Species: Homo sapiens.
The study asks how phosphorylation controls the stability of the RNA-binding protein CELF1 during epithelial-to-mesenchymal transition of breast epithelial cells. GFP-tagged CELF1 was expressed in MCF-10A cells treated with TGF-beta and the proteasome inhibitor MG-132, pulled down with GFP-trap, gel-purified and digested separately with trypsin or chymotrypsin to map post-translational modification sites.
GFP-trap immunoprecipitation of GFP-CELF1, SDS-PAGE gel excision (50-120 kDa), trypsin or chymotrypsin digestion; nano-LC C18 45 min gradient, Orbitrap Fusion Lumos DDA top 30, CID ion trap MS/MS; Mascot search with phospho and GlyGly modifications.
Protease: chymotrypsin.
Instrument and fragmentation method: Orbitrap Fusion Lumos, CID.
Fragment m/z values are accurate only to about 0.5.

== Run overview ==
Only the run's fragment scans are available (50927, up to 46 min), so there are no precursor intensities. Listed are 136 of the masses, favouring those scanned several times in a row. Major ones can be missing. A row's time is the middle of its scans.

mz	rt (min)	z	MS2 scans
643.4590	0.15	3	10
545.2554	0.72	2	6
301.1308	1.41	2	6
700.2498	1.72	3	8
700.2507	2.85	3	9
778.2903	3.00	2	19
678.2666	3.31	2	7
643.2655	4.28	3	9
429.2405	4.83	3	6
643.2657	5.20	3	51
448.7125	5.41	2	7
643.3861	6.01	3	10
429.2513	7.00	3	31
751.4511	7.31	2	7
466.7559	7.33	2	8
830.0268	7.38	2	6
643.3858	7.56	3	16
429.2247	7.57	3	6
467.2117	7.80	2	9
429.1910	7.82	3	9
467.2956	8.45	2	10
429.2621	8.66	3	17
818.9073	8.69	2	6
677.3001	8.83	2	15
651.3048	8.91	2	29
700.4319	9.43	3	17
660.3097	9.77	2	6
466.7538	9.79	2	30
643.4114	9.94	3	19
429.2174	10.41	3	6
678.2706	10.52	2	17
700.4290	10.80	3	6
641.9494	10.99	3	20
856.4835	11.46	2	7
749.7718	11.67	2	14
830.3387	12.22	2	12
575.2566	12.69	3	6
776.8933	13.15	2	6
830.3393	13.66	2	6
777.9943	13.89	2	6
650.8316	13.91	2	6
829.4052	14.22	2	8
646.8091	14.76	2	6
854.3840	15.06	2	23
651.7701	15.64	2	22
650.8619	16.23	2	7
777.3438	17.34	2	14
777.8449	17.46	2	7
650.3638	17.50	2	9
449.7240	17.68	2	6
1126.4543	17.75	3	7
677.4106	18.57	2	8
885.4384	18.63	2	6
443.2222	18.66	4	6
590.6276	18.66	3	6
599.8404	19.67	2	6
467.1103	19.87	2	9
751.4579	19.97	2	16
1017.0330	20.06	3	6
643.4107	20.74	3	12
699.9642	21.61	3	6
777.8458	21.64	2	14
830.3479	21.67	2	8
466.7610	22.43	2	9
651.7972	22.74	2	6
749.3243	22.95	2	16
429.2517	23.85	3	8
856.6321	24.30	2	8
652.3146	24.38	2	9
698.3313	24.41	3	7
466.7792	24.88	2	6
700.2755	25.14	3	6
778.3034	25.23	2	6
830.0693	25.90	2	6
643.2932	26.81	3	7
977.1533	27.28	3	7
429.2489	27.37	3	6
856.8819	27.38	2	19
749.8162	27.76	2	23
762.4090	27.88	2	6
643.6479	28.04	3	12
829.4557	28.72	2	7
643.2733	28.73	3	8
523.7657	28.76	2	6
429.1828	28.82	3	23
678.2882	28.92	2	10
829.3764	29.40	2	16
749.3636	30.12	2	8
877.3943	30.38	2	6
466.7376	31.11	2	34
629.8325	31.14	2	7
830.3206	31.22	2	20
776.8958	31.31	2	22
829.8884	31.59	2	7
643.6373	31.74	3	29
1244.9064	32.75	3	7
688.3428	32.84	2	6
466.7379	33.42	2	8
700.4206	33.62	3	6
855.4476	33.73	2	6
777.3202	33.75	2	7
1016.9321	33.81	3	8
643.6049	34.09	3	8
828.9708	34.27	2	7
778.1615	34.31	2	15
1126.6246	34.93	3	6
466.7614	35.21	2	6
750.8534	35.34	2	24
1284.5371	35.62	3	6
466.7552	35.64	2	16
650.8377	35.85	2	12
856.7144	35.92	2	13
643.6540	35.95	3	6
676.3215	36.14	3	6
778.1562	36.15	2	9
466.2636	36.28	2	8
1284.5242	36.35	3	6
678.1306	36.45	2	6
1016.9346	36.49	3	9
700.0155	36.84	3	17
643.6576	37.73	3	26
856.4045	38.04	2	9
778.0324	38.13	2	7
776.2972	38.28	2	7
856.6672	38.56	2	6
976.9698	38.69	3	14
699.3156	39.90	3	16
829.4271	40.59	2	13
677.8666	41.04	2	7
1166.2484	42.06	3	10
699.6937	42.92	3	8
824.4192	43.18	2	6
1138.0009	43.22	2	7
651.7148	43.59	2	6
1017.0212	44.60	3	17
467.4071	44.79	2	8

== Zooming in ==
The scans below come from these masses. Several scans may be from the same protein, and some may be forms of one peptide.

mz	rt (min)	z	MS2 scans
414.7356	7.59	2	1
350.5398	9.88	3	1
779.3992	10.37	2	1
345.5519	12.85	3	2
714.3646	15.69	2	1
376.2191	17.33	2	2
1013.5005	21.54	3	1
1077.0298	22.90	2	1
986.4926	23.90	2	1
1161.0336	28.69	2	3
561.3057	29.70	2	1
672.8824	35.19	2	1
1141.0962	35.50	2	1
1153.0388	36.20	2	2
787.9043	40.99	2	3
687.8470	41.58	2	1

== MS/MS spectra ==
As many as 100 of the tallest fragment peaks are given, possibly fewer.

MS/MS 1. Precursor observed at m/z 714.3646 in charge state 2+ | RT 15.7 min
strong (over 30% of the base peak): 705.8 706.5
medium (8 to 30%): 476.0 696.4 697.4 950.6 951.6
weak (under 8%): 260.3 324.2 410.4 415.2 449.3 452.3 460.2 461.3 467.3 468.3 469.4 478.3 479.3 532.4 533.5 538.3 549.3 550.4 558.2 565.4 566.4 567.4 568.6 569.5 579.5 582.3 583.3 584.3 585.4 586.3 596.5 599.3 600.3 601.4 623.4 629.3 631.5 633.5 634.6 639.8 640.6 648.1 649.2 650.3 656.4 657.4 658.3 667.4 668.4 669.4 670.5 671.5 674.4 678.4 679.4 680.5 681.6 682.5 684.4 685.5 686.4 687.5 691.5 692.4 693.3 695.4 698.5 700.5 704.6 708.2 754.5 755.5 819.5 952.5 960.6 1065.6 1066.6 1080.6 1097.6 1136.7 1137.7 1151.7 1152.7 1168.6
Peptide matches:
* QYADPVSAQHAKL - confident
From: Polypyrimidine tract-binding protein 1 (PTBP1, P26599)
Interpreted peaks: b4-18 at 460.2; y4 at 468.3; y9^2 at 476.0; b4 at 478.3; b4 M+1 at 479.3; b5-17 at 558.2; b6-17 at 657.4; y6 at 667.4; b6 at 674.4; p-18^2 at 705.8; y7 at 754.5; y7 M+1 at 755.5; y9 at 950.6; y9 M+1 at 951.6; y10 at 1065.6; y10 M+1 at 1066.6; y11 at 1136.7; y11 M+1 at 1137.7

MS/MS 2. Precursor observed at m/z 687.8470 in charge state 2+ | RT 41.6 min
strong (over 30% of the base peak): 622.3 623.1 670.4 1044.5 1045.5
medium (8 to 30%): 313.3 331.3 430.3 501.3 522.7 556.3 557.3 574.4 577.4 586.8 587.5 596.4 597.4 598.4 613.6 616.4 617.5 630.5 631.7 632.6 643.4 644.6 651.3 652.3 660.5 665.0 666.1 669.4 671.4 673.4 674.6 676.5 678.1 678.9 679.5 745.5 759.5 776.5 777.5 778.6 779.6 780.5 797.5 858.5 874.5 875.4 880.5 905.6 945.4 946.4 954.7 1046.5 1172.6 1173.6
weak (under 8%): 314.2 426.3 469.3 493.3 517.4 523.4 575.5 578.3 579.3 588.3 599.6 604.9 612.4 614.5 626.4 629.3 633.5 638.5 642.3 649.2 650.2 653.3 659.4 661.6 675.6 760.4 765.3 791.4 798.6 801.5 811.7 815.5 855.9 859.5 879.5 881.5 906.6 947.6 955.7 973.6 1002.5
Peptide matches:
* IQMGSVEEAVQAL - confident
From: Polypyrimidine tract-binding protein 1 (PTBP1, P26599)
Interpreted peaks: y3-18 at 313.3; y3 at 331.3; y4 or b4 at 430.3; y5 at 501.3; b5 at 517.4; y6-18 at 612.4; b6 at 616.4; b6 M+1 at 617.5; y6 at 630.5; p-18^2 at 678.9; b7 at 745.5; y7 at 759.5; y7 M+1 at 760.4; y8 at 858.5; y8 M+1 at 859.5; b8 at 874.5; b8 M+1 at 875.4; b9 or y9 at 945.4; y10 at 1002.5; b10 at 1044.5; b10 M+1 at 1045.5; b11 at 1172.6; b11 M+1 at 1173.6

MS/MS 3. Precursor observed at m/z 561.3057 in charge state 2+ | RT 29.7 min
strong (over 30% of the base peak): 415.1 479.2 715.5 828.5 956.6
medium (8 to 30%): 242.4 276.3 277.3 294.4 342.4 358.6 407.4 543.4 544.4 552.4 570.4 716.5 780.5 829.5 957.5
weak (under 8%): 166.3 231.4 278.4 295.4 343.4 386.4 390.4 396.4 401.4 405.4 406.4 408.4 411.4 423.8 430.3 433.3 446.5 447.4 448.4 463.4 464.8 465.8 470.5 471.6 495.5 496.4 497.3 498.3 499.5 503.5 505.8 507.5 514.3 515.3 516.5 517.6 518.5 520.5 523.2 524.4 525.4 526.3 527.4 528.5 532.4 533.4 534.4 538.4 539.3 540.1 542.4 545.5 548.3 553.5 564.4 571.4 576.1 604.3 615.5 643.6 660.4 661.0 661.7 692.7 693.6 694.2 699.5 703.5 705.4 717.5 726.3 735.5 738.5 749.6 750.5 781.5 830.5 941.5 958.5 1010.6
Peptide matches:
* RGQPIYIQF - fairly confident
From: Polypyrimidine tract-binding protein 1 (PTBP1, P26599)
Interpreted peaks: y1 at 166.3; y2 at 294.4; b3 at 342.4; b6^2 at 358.6; y3 at 407.4; y3 M+1 at 408.4; b7^2 at 415.1; b8^2 at 479.2; a5 at 524.4; y4 at 570.4; y4 M+1 at 571.4; b6 at 715.5; b6 M+1 at 716.5; y6 at 780.5; y6 M+1 at 781.5; b7 at 828.5; b7 M+1 at 829.5; b8 at 956.6; b8 M+1 at 957.5

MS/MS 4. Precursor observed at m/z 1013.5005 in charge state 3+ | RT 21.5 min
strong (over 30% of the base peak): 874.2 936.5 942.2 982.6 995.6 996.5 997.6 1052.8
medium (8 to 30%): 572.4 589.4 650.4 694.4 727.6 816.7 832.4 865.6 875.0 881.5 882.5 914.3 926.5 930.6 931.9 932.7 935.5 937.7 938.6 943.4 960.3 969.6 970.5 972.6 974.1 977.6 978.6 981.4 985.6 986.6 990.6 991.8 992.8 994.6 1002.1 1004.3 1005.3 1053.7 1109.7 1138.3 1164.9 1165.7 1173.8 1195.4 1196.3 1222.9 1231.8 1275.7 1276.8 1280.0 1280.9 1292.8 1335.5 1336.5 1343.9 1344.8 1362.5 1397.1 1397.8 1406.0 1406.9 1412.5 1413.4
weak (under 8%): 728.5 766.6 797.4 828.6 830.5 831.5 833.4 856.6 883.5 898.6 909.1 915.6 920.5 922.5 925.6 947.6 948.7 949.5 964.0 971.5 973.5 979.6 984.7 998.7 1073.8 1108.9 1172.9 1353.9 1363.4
Peptide matches:
* SKHQNVQLPREGQEDQGLTKDYGNSPL - confident
From: Polypyrimidine tract-binding protein 1 (PTBP1, P26599)
Interpreted peaks: y6 at 650.4; b6 at 694.4; b14^2 at 816.7; b15^2 at 874.2; b8 at 935.5; y25^3 at 942.2; y9 at 994.6; y19^2 at 1052.8; b19^2 at 1073.8; b21^2 at 1195.4; y22^2 at 1222.9; b22^2 at 1276.8; y12 at 1292.8; y24^2 at 1343.9; b25^2 at 1406.0; y25^2 at 1412.5

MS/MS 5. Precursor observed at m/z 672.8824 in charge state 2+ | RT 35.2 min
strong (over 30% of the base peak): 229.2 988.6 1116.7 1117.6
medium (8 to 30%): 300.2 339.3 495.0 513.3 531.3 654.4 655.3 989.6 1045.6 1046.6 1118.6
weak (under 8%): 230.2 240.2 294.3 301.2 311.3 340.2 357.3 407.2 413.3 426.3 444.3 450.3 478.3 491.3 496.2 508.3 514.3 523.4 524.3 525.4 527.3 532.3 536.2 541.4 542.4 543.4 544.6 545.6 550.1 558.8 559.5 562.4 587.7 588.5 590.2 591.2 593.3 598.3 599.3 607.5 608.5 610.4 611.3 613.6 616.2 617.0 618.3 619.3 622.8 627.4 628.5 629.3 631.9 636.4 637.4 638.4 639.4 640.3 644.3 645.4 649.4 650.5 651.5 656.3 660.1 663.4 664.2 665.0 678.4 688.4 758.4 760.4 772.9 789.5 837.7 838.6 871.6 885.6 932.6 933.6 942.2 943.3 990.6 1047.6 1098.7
Peptide matches:
* GLSVPNVHGALAPL - confident
From: Polypyrimidine tract-binding protein 1 (PTBP1, P26599)
Interpreted peaks: y2 at 229.2; b3-18 at 240.2; y3 at 300.2; b4-18 at 339.3; b4 at 357.3; y4 at 413.3; y10^2 at 495.0; y6 at 541.4; y11^2 at 544.6; b7-18 at 649.4; y7 at 678.4; b10 at 932.6; b10 M+1 at 933.6; y10 at 988.6; y10 M+1 at 989.6; b11 at 1045.6; b11 M+1 at 1046.6; b12 at 1116.7; b12 M+1 at 1117.6

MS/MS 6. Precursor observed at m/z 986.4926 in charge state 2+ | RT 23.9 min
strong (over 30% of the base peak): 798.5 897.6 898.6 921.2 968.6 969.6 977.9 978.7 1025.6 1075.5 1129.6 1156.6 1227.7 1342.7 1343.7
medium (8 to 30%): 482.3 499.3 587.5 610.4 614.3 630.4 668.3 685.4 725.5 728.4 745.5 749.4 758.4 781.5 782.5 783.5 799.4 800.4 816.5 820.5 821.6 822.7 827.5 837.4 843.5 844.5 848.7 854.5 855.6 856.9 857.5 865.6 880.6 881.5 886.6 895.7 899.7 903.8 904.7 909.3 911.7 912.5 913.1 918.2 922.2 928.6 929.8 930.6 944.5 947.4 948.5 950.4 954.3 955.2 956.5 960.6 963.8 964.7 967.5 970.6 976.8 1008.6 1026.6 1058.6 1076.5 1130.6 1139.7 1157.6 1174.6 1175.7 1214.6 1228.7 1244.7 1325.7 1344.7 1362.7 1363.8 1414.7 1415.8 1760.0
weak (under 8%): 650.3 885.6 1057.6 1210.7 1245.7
Peptide matches:
* NKKENALVQMADGNQAQL - confident
From: Polypyrimidine tract-binding protein 1 (PTBP1, P26599)
Interpreted peaks: b4-18 at 482.3; b5 at 614.3; y6 at 630.4; b6-17 at 668.3; b6 at 685.4; y7 at 745.5; b7-17 at 781.5; b7-17 M+1 at 782.5; b7 at 798.5; y8 at 816.5; y16^2 at 865.6; b8-17 at 880.6; b8-17 M+1 at 881.5; b8 at 897.6; b8 M+1 at 898.6; b17^2 at 921.2; y9 at 947.4; y9 M+1 at 948.5; p-18^2 at 977.9; b9-17 at 1008.6; b9 at 1025.6; b9 M+1 at 1026.6; y10-18 at 1057.6; y10 at 1075.5; y10 M+1 at 1076.5; b10 at 1156.6; y11 at 1174.6; y11 M+1 at 1175.7; b11-17 at 1210.7; b11 at 1227.7; b11 M+1 at 1228.7; b12-17 at 1325.7; b12 at 1342.7; b12 M+1 at 1343.7

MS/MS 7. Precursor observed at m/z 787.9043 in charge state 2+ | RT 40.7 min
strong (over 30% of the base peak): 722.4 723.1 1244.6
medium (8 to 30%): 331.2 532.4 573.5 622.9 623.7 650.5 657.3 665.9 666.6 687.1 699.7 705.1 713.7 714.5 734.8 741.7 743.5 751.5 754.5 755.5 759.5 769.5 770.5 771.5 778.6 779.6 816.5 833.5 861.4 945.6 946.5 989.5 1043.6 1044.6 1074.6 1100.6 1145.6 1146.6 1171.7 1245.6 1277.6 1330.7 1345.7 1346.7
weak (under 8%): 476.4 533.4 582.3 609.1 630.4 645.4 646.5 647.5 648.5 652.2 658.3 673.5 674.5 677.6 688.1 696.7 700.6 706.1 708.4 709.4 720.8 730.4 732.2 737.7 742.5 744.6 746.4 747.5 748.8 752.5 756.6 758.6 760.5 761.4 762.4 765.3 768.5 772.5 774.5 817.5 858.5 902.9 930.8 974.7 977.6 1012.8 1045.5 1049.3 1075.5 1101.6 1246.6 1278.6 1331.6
Against scan 2, the neutral mass is about 200.11 Da heavier. The peaks in common include that scan's y3, y7 and y8. Moved by the same mass: scan 2's b6 to 816.5 (b8 here), b8 to 1074.6 (b10 here), b10 to 1244.6 (b12 here).
Peptide matches:
* ALIQM(ox)GSVEEAVQAL - fairly confident
From: Polypyrimidine tract-binding protein 1 (PTBP1, P26599)
Interpreted peaks: y3 at 331.2; b5 at 573.5; y7 at 759.5; y7 M+1 at 760.5; b8 at 816.5; b8 M+1 at 817.5; y8 at 858.5; y9 or b9 at 945.6; b10 at 1074.6; b11 at 1145.6; b11 M+1 at 1146.6; b12 at 1244.6; b12 M+1 at 1245.6; y12 at 1277.6; y12 M+1 at 1278.6

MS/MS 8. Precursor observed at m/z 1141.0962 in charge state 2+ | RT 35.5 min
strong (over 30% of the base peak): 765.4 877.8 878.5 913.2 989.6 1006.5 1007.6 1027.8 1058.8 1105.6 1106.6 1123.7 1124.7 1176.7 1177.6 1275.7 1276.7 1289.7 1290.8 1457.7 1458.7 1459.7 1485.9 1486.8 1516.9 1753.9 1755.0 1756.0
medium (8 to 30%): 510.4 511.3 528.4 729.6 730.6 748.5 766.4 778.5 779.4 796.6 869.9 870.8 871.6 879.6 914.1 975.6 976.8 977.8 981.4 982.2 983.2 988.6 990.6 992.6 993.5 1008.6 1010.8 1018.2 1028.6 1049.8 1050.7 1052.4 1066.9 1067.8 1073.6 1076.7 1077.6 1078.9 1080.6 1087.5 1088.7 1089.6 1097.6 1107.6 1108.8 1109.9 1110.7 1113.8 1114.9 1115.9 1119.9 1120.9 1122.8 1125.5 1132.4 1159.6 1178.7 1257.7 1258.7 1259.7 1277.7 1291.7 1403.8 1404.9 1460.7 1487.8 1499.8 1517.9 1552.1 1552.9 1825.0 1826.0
Peptide matches:
* GGLTQAPGNPVLAVQINQDKNF - confident
From: Splicing factor U2AF 65 kDa subunit (U2AF2, P26368)
Interpreted peaks: b6 at 528.4; y6 at 765.4; y6 M+1 at 766.4; b9-18 at 778.5; b9-17 at 779.4; b9 at 796.6; y16^2 at 877.8; y7 at 878.5; y7 M+1 at 879.6; y17^2 at 913.2; b11-17 at 975.6; b11 at 992.6; y8 at 1006.5; y8 M+1 at 1007.6; y19^2 at 1027.8; b21^2 at 1058.8; b12-17 or y9-17 at 1088.7; y9 or b12 at 1105.6; p-18^2 at 1132.4; b13-17 or y10-17 at 1159.6; y10 or b13 at 1176.7; b14-18 at 1257.7; b14-17 at 1258.7; b14-17 M+1 at 1259.7; b14 at 1275.7; b14 M+1 at 1276.7; y11 at 1289.7; y11 M+1 at 1290.8; b15 at 1403.8; b15 M+1 at 1404.9; y13 at 1485.9; y13 M+1 at 1486.8; b16-17 at 1499.8; b16 at 1516.9; b16 M+1 at 1517.9; y16 at 1753.9; y16 M+1 at 1755.0; y17 at 1825.0; y17 M+1 at 1826.0

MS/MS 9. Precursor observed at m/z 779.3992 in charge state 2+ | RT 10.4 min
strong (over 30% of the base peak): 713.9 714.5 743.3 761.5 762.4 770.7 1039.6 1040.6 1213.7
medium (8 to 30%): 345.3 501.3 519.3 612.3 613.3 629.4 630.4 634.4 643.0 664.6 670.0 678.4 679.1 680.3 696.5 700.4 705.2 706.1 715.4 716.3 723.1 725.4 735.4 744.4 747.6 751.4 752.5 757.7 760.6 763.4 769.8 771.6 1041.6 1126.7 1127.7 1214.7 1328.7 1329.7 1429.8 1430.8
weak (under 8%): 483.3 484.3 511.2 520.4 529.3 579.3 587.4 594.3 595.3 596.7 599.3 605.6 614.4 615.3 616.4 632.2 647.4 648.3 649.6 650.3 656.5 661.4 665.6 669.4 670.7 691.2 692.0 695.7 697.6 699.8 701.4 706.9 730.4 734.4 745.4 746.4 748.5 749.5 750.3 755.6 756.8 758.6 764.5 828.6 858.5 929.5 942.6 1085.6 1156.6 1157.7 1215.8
Peptide matches:
* KTDSSPNQARAQAAL - confident
From: Polypyrimidine tract-binding protein 1 (PTBP1, P26599)
Interpreted peaks: b3 at 345.3; b5-18 at 501.3; b5 at 519.3; b6-17 at 599.3; y6-17 at 612.3; y6-17 M+1 at 613.3; y6 at 629.4; b12^2 at 643.0; b13^2 at 678.4; y7 at 700.4; y7 M+1 at 701.4; b14^2 at 713.9; b7 at 730.4; p-18^2 at 770.7; y8 at 828.6; b8 at 858.5; b9 at 929.5; y9 at 942.6; y10 at 1039.6; y10 M+1 at 1040.6; b10 at 1085.6; y11 at 1126.7; y11 M+1 at 1127.7; b11 at 1156.6; b11 M+1 at 1157.7; y12 at 1213.7; y12 M+1 at 1214.7; y13 at 1328.7; y13 M+1 at 1329.7; y14 at 1429.8; y14 M+1 at 1430.8

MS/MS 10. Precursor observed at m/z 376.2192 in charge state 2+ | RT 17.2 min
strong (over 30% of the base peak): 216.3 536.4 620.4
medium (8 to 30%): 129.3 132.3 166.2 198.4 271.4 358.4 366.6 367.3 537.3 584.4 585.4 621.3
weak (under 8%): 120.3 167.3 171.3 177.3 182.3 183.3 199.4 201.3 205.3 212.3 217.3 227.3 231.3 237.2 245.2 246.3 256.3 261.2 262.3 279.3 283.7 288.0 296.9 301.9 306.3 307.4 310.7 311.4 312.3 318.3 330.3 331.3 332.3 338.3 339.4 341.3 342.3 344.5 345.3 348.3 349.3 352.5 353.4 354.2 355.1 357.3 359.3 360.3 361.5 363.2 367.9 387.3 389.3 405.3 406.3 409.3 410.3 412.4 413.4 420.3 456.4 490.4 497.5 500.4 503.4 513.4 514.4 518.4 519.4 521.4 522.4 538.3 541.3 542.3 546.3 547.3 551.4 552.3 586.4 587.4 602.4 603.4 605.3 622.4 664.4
Peptide matches:
* SKFGTVL - confident
From: Polypyrimidine tract-binding protein 1 (PTBP1, P26599) (or a close relative)
Interpreted peaks: immonium F at 120.3; y1 at 132.3; b2-18 at 198.4; b2 at 216.3; y2 at 231.3; y3 at 332.3; b3 at 363.2; p-18^2 at 367.3; y4 at 389.3; y5-18 at 518.4; y5-18 M+1 at 519.4; b5 at 521.4; b5 M+1 at 522.4; y5 at 536.4; y5 M+1 at 537.3; b6-18 at 602.4; b6-18 M+1 at 603.4; b6 at 620.4; b6 M+1 at 621.3

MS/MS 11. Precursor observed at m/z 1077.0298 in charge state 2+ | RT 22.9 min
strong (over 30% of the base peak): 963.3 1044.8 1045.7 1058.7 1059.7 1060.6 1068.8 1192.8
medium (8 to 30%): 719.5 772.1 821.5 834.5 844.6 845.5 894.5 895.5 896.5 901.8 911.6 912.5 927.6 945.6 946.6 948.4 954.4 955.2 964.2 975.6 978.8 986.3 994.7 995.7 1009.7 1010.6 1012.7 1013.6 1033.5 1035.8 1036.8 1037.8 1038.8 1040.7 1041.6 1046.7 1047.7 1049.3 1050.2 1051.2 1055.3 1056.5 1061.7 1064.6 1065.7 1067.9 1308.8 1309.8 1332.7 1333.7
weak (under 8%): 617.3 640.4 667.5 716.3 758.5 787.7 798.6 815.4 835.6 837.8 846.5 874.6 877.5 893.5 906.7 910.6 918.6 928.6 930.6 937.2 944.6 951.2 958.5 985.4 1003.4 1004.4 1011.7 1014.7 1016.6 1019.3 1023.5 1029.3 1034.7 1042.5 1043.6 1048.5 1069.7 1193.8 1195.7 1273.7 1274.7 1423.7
Peptide matches:
* IDLHNHDLGENHHLRVSF - confident
From: Polypyrimidine tract-binding protein 1 (PTBP1, P26599)
Interpreted peaks: y6 at 758.5; b7 at 845.5; b7 M+1 at 846.5; y7-18 at 877.5; y7 at 895.5; y7 M+1 at 896.5; a8 at 930.6; b8 at 958.5; y16^2 at 963.3; y8 at 1009.7; p-18^2 at 1067.9; p-17^2 at 1068.8; y10 at 1195.7; y11 at 1308.8; y11 M+1 at 1309.8; y12 at 1423.7

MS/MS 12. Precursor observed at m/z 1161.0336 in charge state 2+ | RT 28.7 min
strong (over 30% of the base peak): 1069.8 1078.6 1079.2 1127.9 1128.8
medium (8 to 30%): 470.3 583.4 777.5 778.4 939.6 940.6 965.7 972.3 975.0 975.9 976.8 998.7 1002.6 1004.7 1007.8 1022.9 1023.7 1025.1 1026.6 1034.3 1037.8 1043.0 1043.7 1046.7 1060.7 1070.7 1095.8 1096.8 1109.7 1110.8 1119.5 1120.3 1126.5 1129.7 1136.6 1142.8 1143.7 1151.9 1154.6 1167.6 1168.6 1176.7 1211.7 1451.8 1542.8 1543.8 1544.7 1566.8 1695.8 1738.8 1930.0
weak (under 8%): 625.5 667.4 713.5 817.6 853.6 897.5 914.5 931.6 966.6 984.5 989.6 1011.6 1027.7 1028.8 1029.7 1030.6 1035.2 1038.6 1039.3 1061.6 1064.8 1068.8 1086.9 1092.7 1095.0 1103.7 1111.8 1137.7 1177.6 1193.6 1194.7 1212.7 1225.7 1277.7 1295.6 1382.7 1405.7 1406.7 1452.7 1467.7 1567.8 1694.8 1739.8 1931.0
Peptide matches:
* TRPDLPSGDSQPSLDQTM(ox)AAAF - confident
From: Polypyrimidine tract-binding protein 1 (PTBP1, P26599)
Interpreted peaks: b4 at 470.3; b5 at 583.4; y8-17 at 853.6; b9 at 939.6; b9 M+1 at 940.6; b18^2 at 972.3; a10 or b19-18^2 at 998.7; b19^2 at 1007.8; b10 at 1026.6; b10 M+1 at 1027.7; b21-18^2 at 1069.8; b21^2 at 1078.6; y21^2 at 1110.8; b11-18 at 1136.6; b11 at 1154.6; y11 at 1167.6; y11 M+1 at 1168.6; y12-18 at 1277.7; y12 at 1295.6; y13 at 1382.7; b14 at 1451.8; b14 M+1 at 1452.7; b15 at 1566.8; b15 M+1 at 1567.8; b16 at 1694.8; b16 M+1 at 1695.8; y17 at 1738.8; y17 M+1 at 1739.8

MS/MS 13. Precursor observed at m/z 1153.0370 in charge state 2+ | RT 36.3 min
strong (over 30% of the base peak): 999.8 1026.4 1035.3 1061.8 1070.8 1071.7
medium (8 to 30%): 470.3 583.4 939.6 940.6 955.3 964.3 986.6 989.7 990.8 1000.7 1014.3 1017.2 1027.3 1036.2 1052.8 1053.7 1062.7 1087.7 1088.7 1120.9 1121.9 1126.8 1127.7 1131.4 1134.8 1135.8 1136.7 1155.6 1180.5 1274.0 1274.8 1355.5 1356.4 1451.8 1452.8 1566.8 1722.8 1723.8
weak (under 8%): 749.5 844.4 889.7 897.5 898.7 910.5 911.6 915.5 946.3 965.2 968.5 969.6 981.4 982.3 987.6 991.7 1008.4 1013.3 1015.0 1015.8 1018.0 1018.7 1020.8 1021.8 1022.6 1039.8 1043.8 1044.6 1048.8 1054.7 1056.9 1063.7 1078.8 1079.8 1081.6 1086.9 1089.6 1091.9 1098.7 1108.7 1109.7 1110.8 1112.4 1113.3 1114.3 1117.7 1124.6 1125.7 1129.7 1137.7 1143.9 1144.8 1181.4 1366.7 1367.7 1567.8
Relative to scan 12, the neutral mass is about 15.99 Da lighter. Shared peaks include that scan's b4, b5, b9, b10, b14 and b15. Shifted by that mass, divided by the ion's charge: that scan's b18^2 to 964.3, b19^2 to 999.8, b21^2 to 1070.8, y13 to 1366.7, y17 to 1722.8.
Peptide matches:
* TRPDLPSGDSQPSLDQTMAAAF - confident
From: Polypyrimidine tract-binding protein 1 (PTBP1, P26599)
Interpreted peaks: b4 at 470.3; b5 at 583.4; b7-18 at 749.5; a9 at 911.6; b9 at 939.6; b9 M+1 at 940.6; b18^2 at 964.3; b19^2 at 999.8; b10-18 at 1008.4; b10 at 1026.4; b10 M+1 at 1027.3; b20^2 at 1035.3; b21-18^2 at 1061.8; b21^2 at 1070.8; y13 at 1366.7; y13 M+1 at 1367.7; b14 at 1451.8; b14 M+1 at 1452.8; b15 at 1566.8; b15 M+1 at 1567.8; y17 at 1722.8; y17 M+1 at 1723.8

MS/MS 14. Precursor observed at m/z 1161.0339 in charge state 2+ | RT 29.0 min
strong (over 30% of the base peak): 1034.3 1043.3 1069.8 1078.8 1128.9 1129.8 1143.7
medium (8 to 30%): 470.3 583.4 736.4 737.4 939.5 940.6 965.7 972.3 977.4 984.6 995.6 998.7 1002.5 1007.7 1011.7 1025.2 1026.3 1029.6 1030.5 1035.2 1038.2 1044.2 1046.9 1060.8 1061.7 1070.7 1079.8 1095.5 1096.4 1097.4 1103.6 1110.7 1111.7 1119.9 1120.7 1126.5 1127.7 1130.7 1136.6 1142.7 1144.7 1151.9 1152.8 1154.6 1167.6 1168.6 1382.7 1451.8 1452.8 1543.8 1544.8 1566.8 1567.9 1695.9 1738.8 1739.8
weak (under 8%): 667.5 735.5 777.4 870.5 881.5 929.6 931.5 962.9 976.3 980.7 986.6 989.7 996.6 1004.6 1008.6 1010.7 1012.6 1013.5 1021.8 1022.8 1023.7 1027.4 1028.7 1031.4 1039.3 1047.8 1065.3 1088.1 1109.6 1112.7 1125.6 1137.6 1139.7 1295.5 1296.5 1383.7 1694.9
Same precursor as scan 12 and at about the same time. The peaks in common include that scan's b15, b16, b21^2, y11, y12, y13, y17 and y21^2.
Peptide matches:
* TRPDLPSGDSQPSLDQTM(ox)AAAF - confident
From: Polypyrimidine tract-binding protein 1 (PTBP1, P26599)
Interpreted peaks: b4 at 470.3; b5 at 583.4; y8 at 870.5; b9 at 939.5; b9 M+1 at 940.6; b20-18^2 at 1034.3; b20^2 at 1043.3; b21^2 at 1078.8; y21^2 at 1110.7; b11-18 at 1136.6; b11 at 1154.6; y11 at 1167.6; y11 M+1 at 1168.6; y12 at 1295.5; y12 M+1 at 1296.5; y13 at 1382.7; y13 M+1 at 1383.7; b14 at 1451.8; b14 M+1 at 1452.8; b15 at 1566.8; b15 M+1 at 1567.9; b16 at 1694.9; b16 M+1 at 1695.9; y17 at 1738.8; y17 M+1 at 1739.8

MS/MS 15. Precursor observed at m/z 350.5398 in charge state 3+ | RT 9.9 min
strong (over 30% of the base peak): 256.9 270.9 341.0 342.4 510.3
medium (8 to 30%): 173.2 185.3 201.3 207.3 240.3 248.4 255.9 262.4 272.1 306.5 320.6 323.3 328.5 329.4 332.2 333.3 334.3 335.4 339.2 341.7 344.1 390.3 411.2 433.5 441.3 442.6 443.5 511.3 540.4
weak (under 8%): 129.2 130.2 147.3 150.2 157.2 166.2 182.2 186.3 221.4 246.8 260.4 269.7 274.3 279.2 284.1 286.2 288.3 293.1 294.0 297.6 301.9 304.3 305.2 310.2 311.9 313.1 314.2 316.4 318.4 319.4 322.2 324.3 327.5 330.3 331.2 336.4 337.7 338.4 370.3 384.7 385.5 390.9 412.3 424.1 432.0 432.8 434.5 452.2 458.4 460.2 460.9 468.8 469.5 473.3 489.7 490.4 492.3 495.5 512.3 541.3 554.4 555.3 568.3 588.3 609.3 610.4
Peptide matches:
* ANRVVVTKY - confident
From: Splicing factor U2AF 65 kDa subunit (U2AF2, P26368)
Interpreted peaks: y4^2 at 255.9; b5^2 at 270.9; y2 at 310.2; b3 at 342.4; y3 at 411.2; y3 M+1 at 412.3; b4 at 441.3; y4 at 510.3; y4 M+1 at 511.3; b5 at 540.4; b5 M+1 at 541.3; y5 at 609.3; y5 M+1 at 610.4

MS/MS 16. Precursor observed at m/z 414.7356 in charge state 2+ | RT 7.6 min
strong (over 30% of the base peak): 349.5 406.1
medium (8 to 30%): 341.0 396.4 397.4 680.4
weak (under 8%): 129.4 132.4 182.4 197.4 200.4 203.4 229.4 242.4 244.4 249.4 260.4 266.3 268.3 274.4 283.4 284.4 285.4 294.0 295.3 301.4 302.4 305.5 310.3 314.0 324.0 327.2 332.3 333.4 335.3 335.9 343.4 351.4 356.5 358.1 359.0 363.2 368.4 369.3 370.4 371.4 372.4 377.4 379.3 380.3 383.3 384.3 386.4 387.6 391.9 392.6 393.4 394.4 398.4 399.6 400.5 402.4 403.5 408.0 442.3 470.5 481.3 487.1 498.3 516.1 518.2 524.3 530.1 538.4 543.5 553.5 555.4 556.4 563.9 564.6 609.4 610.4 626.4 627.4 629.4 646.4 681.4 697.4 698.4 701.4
Peptide matches:
* QARAQAAL - confident
From: Polypyrimidine tract-binding protein 1 (PTBP1, P26599) (or a close relative)
Interpreted peaks: b7^2 at 349.5; p-18^2 at 406.1; b5-17 at 538.4; b5 at 555.4; b5 M+1 at 556.4; b6-17 at 609.4; b6-17 M+1 at 610.4; b6 at 626.4; b6 M+1 at 627.4; b7-17 at 680.4; b7-17 M+1 at 681.4; b7 at 697.4; b7 M+1 at 698.4

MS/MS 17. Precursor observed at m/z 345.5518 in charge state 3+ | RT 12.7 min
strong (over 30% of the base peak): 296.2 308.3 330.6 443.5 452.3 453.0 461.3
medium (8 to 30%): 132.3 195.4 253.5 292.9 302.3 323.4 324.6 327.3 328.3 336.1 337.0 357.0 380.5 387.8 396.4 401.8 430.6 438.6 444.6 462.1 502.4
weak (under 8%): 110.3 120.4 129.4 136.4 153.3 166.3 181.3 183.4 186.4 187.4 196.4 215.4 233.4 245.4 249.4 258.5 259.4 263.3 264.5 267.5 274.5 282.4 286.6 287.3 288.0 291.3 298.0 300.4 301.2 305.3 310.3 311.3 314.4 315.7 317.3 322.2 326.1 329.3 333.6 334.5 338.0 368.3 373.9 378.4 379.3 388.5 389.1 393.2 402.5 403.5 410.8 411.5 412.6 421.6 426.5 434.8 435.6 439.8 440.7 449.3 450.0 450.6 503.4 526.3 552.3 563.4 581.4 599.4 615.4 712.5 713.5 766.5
Peptide matches:
* HGKPIRITL - confident
From: Polypyrimidine tract-binding protein 1 (PTBP1, P26599)
Interpreted peaks: y1 at 132.3; b2 at 195.4; y2 at 233.4; b8^3 at 302.3; y5^2 at 308.3; b3 at 323.4; y3-18 at 328.3; y6^2 at 357.0; b8-18^2 at 443.5; b8^2 at 452.3; y4 at 502.4; y4 M+1 at 503.4

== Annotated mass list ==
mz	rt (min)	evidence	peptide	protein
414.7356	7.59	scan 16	QARAQAAL	PTBP1 (or a close relative)
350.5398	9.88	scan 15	ANRVVVTKY	U2AF2
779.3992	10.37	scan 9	KTDSSPNQARAQAAL	PTBP1
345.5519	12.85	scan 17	HGKPIRITL	PTBP1
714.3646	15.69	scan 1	QYADPVSAQHAKL	PTBP1
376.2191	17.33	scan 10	SKFGTVL	PTBP1 (or a close relative)
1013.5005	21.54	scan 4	SKHQNVQLPREGQEDQGLTKDYGNSPL	PTBP1
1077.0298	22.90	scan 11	IDLHNHDLGENHHLRVSF	PTBP1
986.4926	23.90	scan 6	NKKENALVQMADGNQAQL	PTBP1
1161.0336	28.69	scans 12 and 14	TRPDLPSGDSQPSLDQTM(ox)AAAF	PTBP1
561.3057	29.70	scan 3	RGQPIYIQF	PTBP1
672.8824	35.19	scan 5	GLSVPNVHGALAPL	PTBP1
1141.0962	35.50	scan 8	GGLTQAPGNPVLAVQINQDKNF	U2AF2
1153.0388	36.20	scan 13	TRPDLPSGDSQPSLDQTMAAAF	PTBP1
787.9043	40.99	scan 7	ALIQM(ox)GSVEEAVQAL	PTBP1
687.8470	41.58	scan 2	IQMGSVEEAVQAL	PTBP1

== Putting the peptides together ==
- Scans 1, 2, 3, 4, 5, 6, 7, 9, 10, 11, 12, 13, 14, 16 and 17: 13 peptides of Polypyrimidine tract-binding protein 1 (PTBP1, P26599). These scans cover residues 122-130, 137-151, 205-211, 227-239, 276-297, 324-337, 398-415, 426-461 and 520-552 of its 557 residues. 2 of the peptides could also come from a close relative.
- Scans 8 and 15: 2 peptides of Splicing factor U2AF 65 kDa subunit (U2AF2, P26368). These scans cover residues 176-197 and 455-463 of its 475 residues.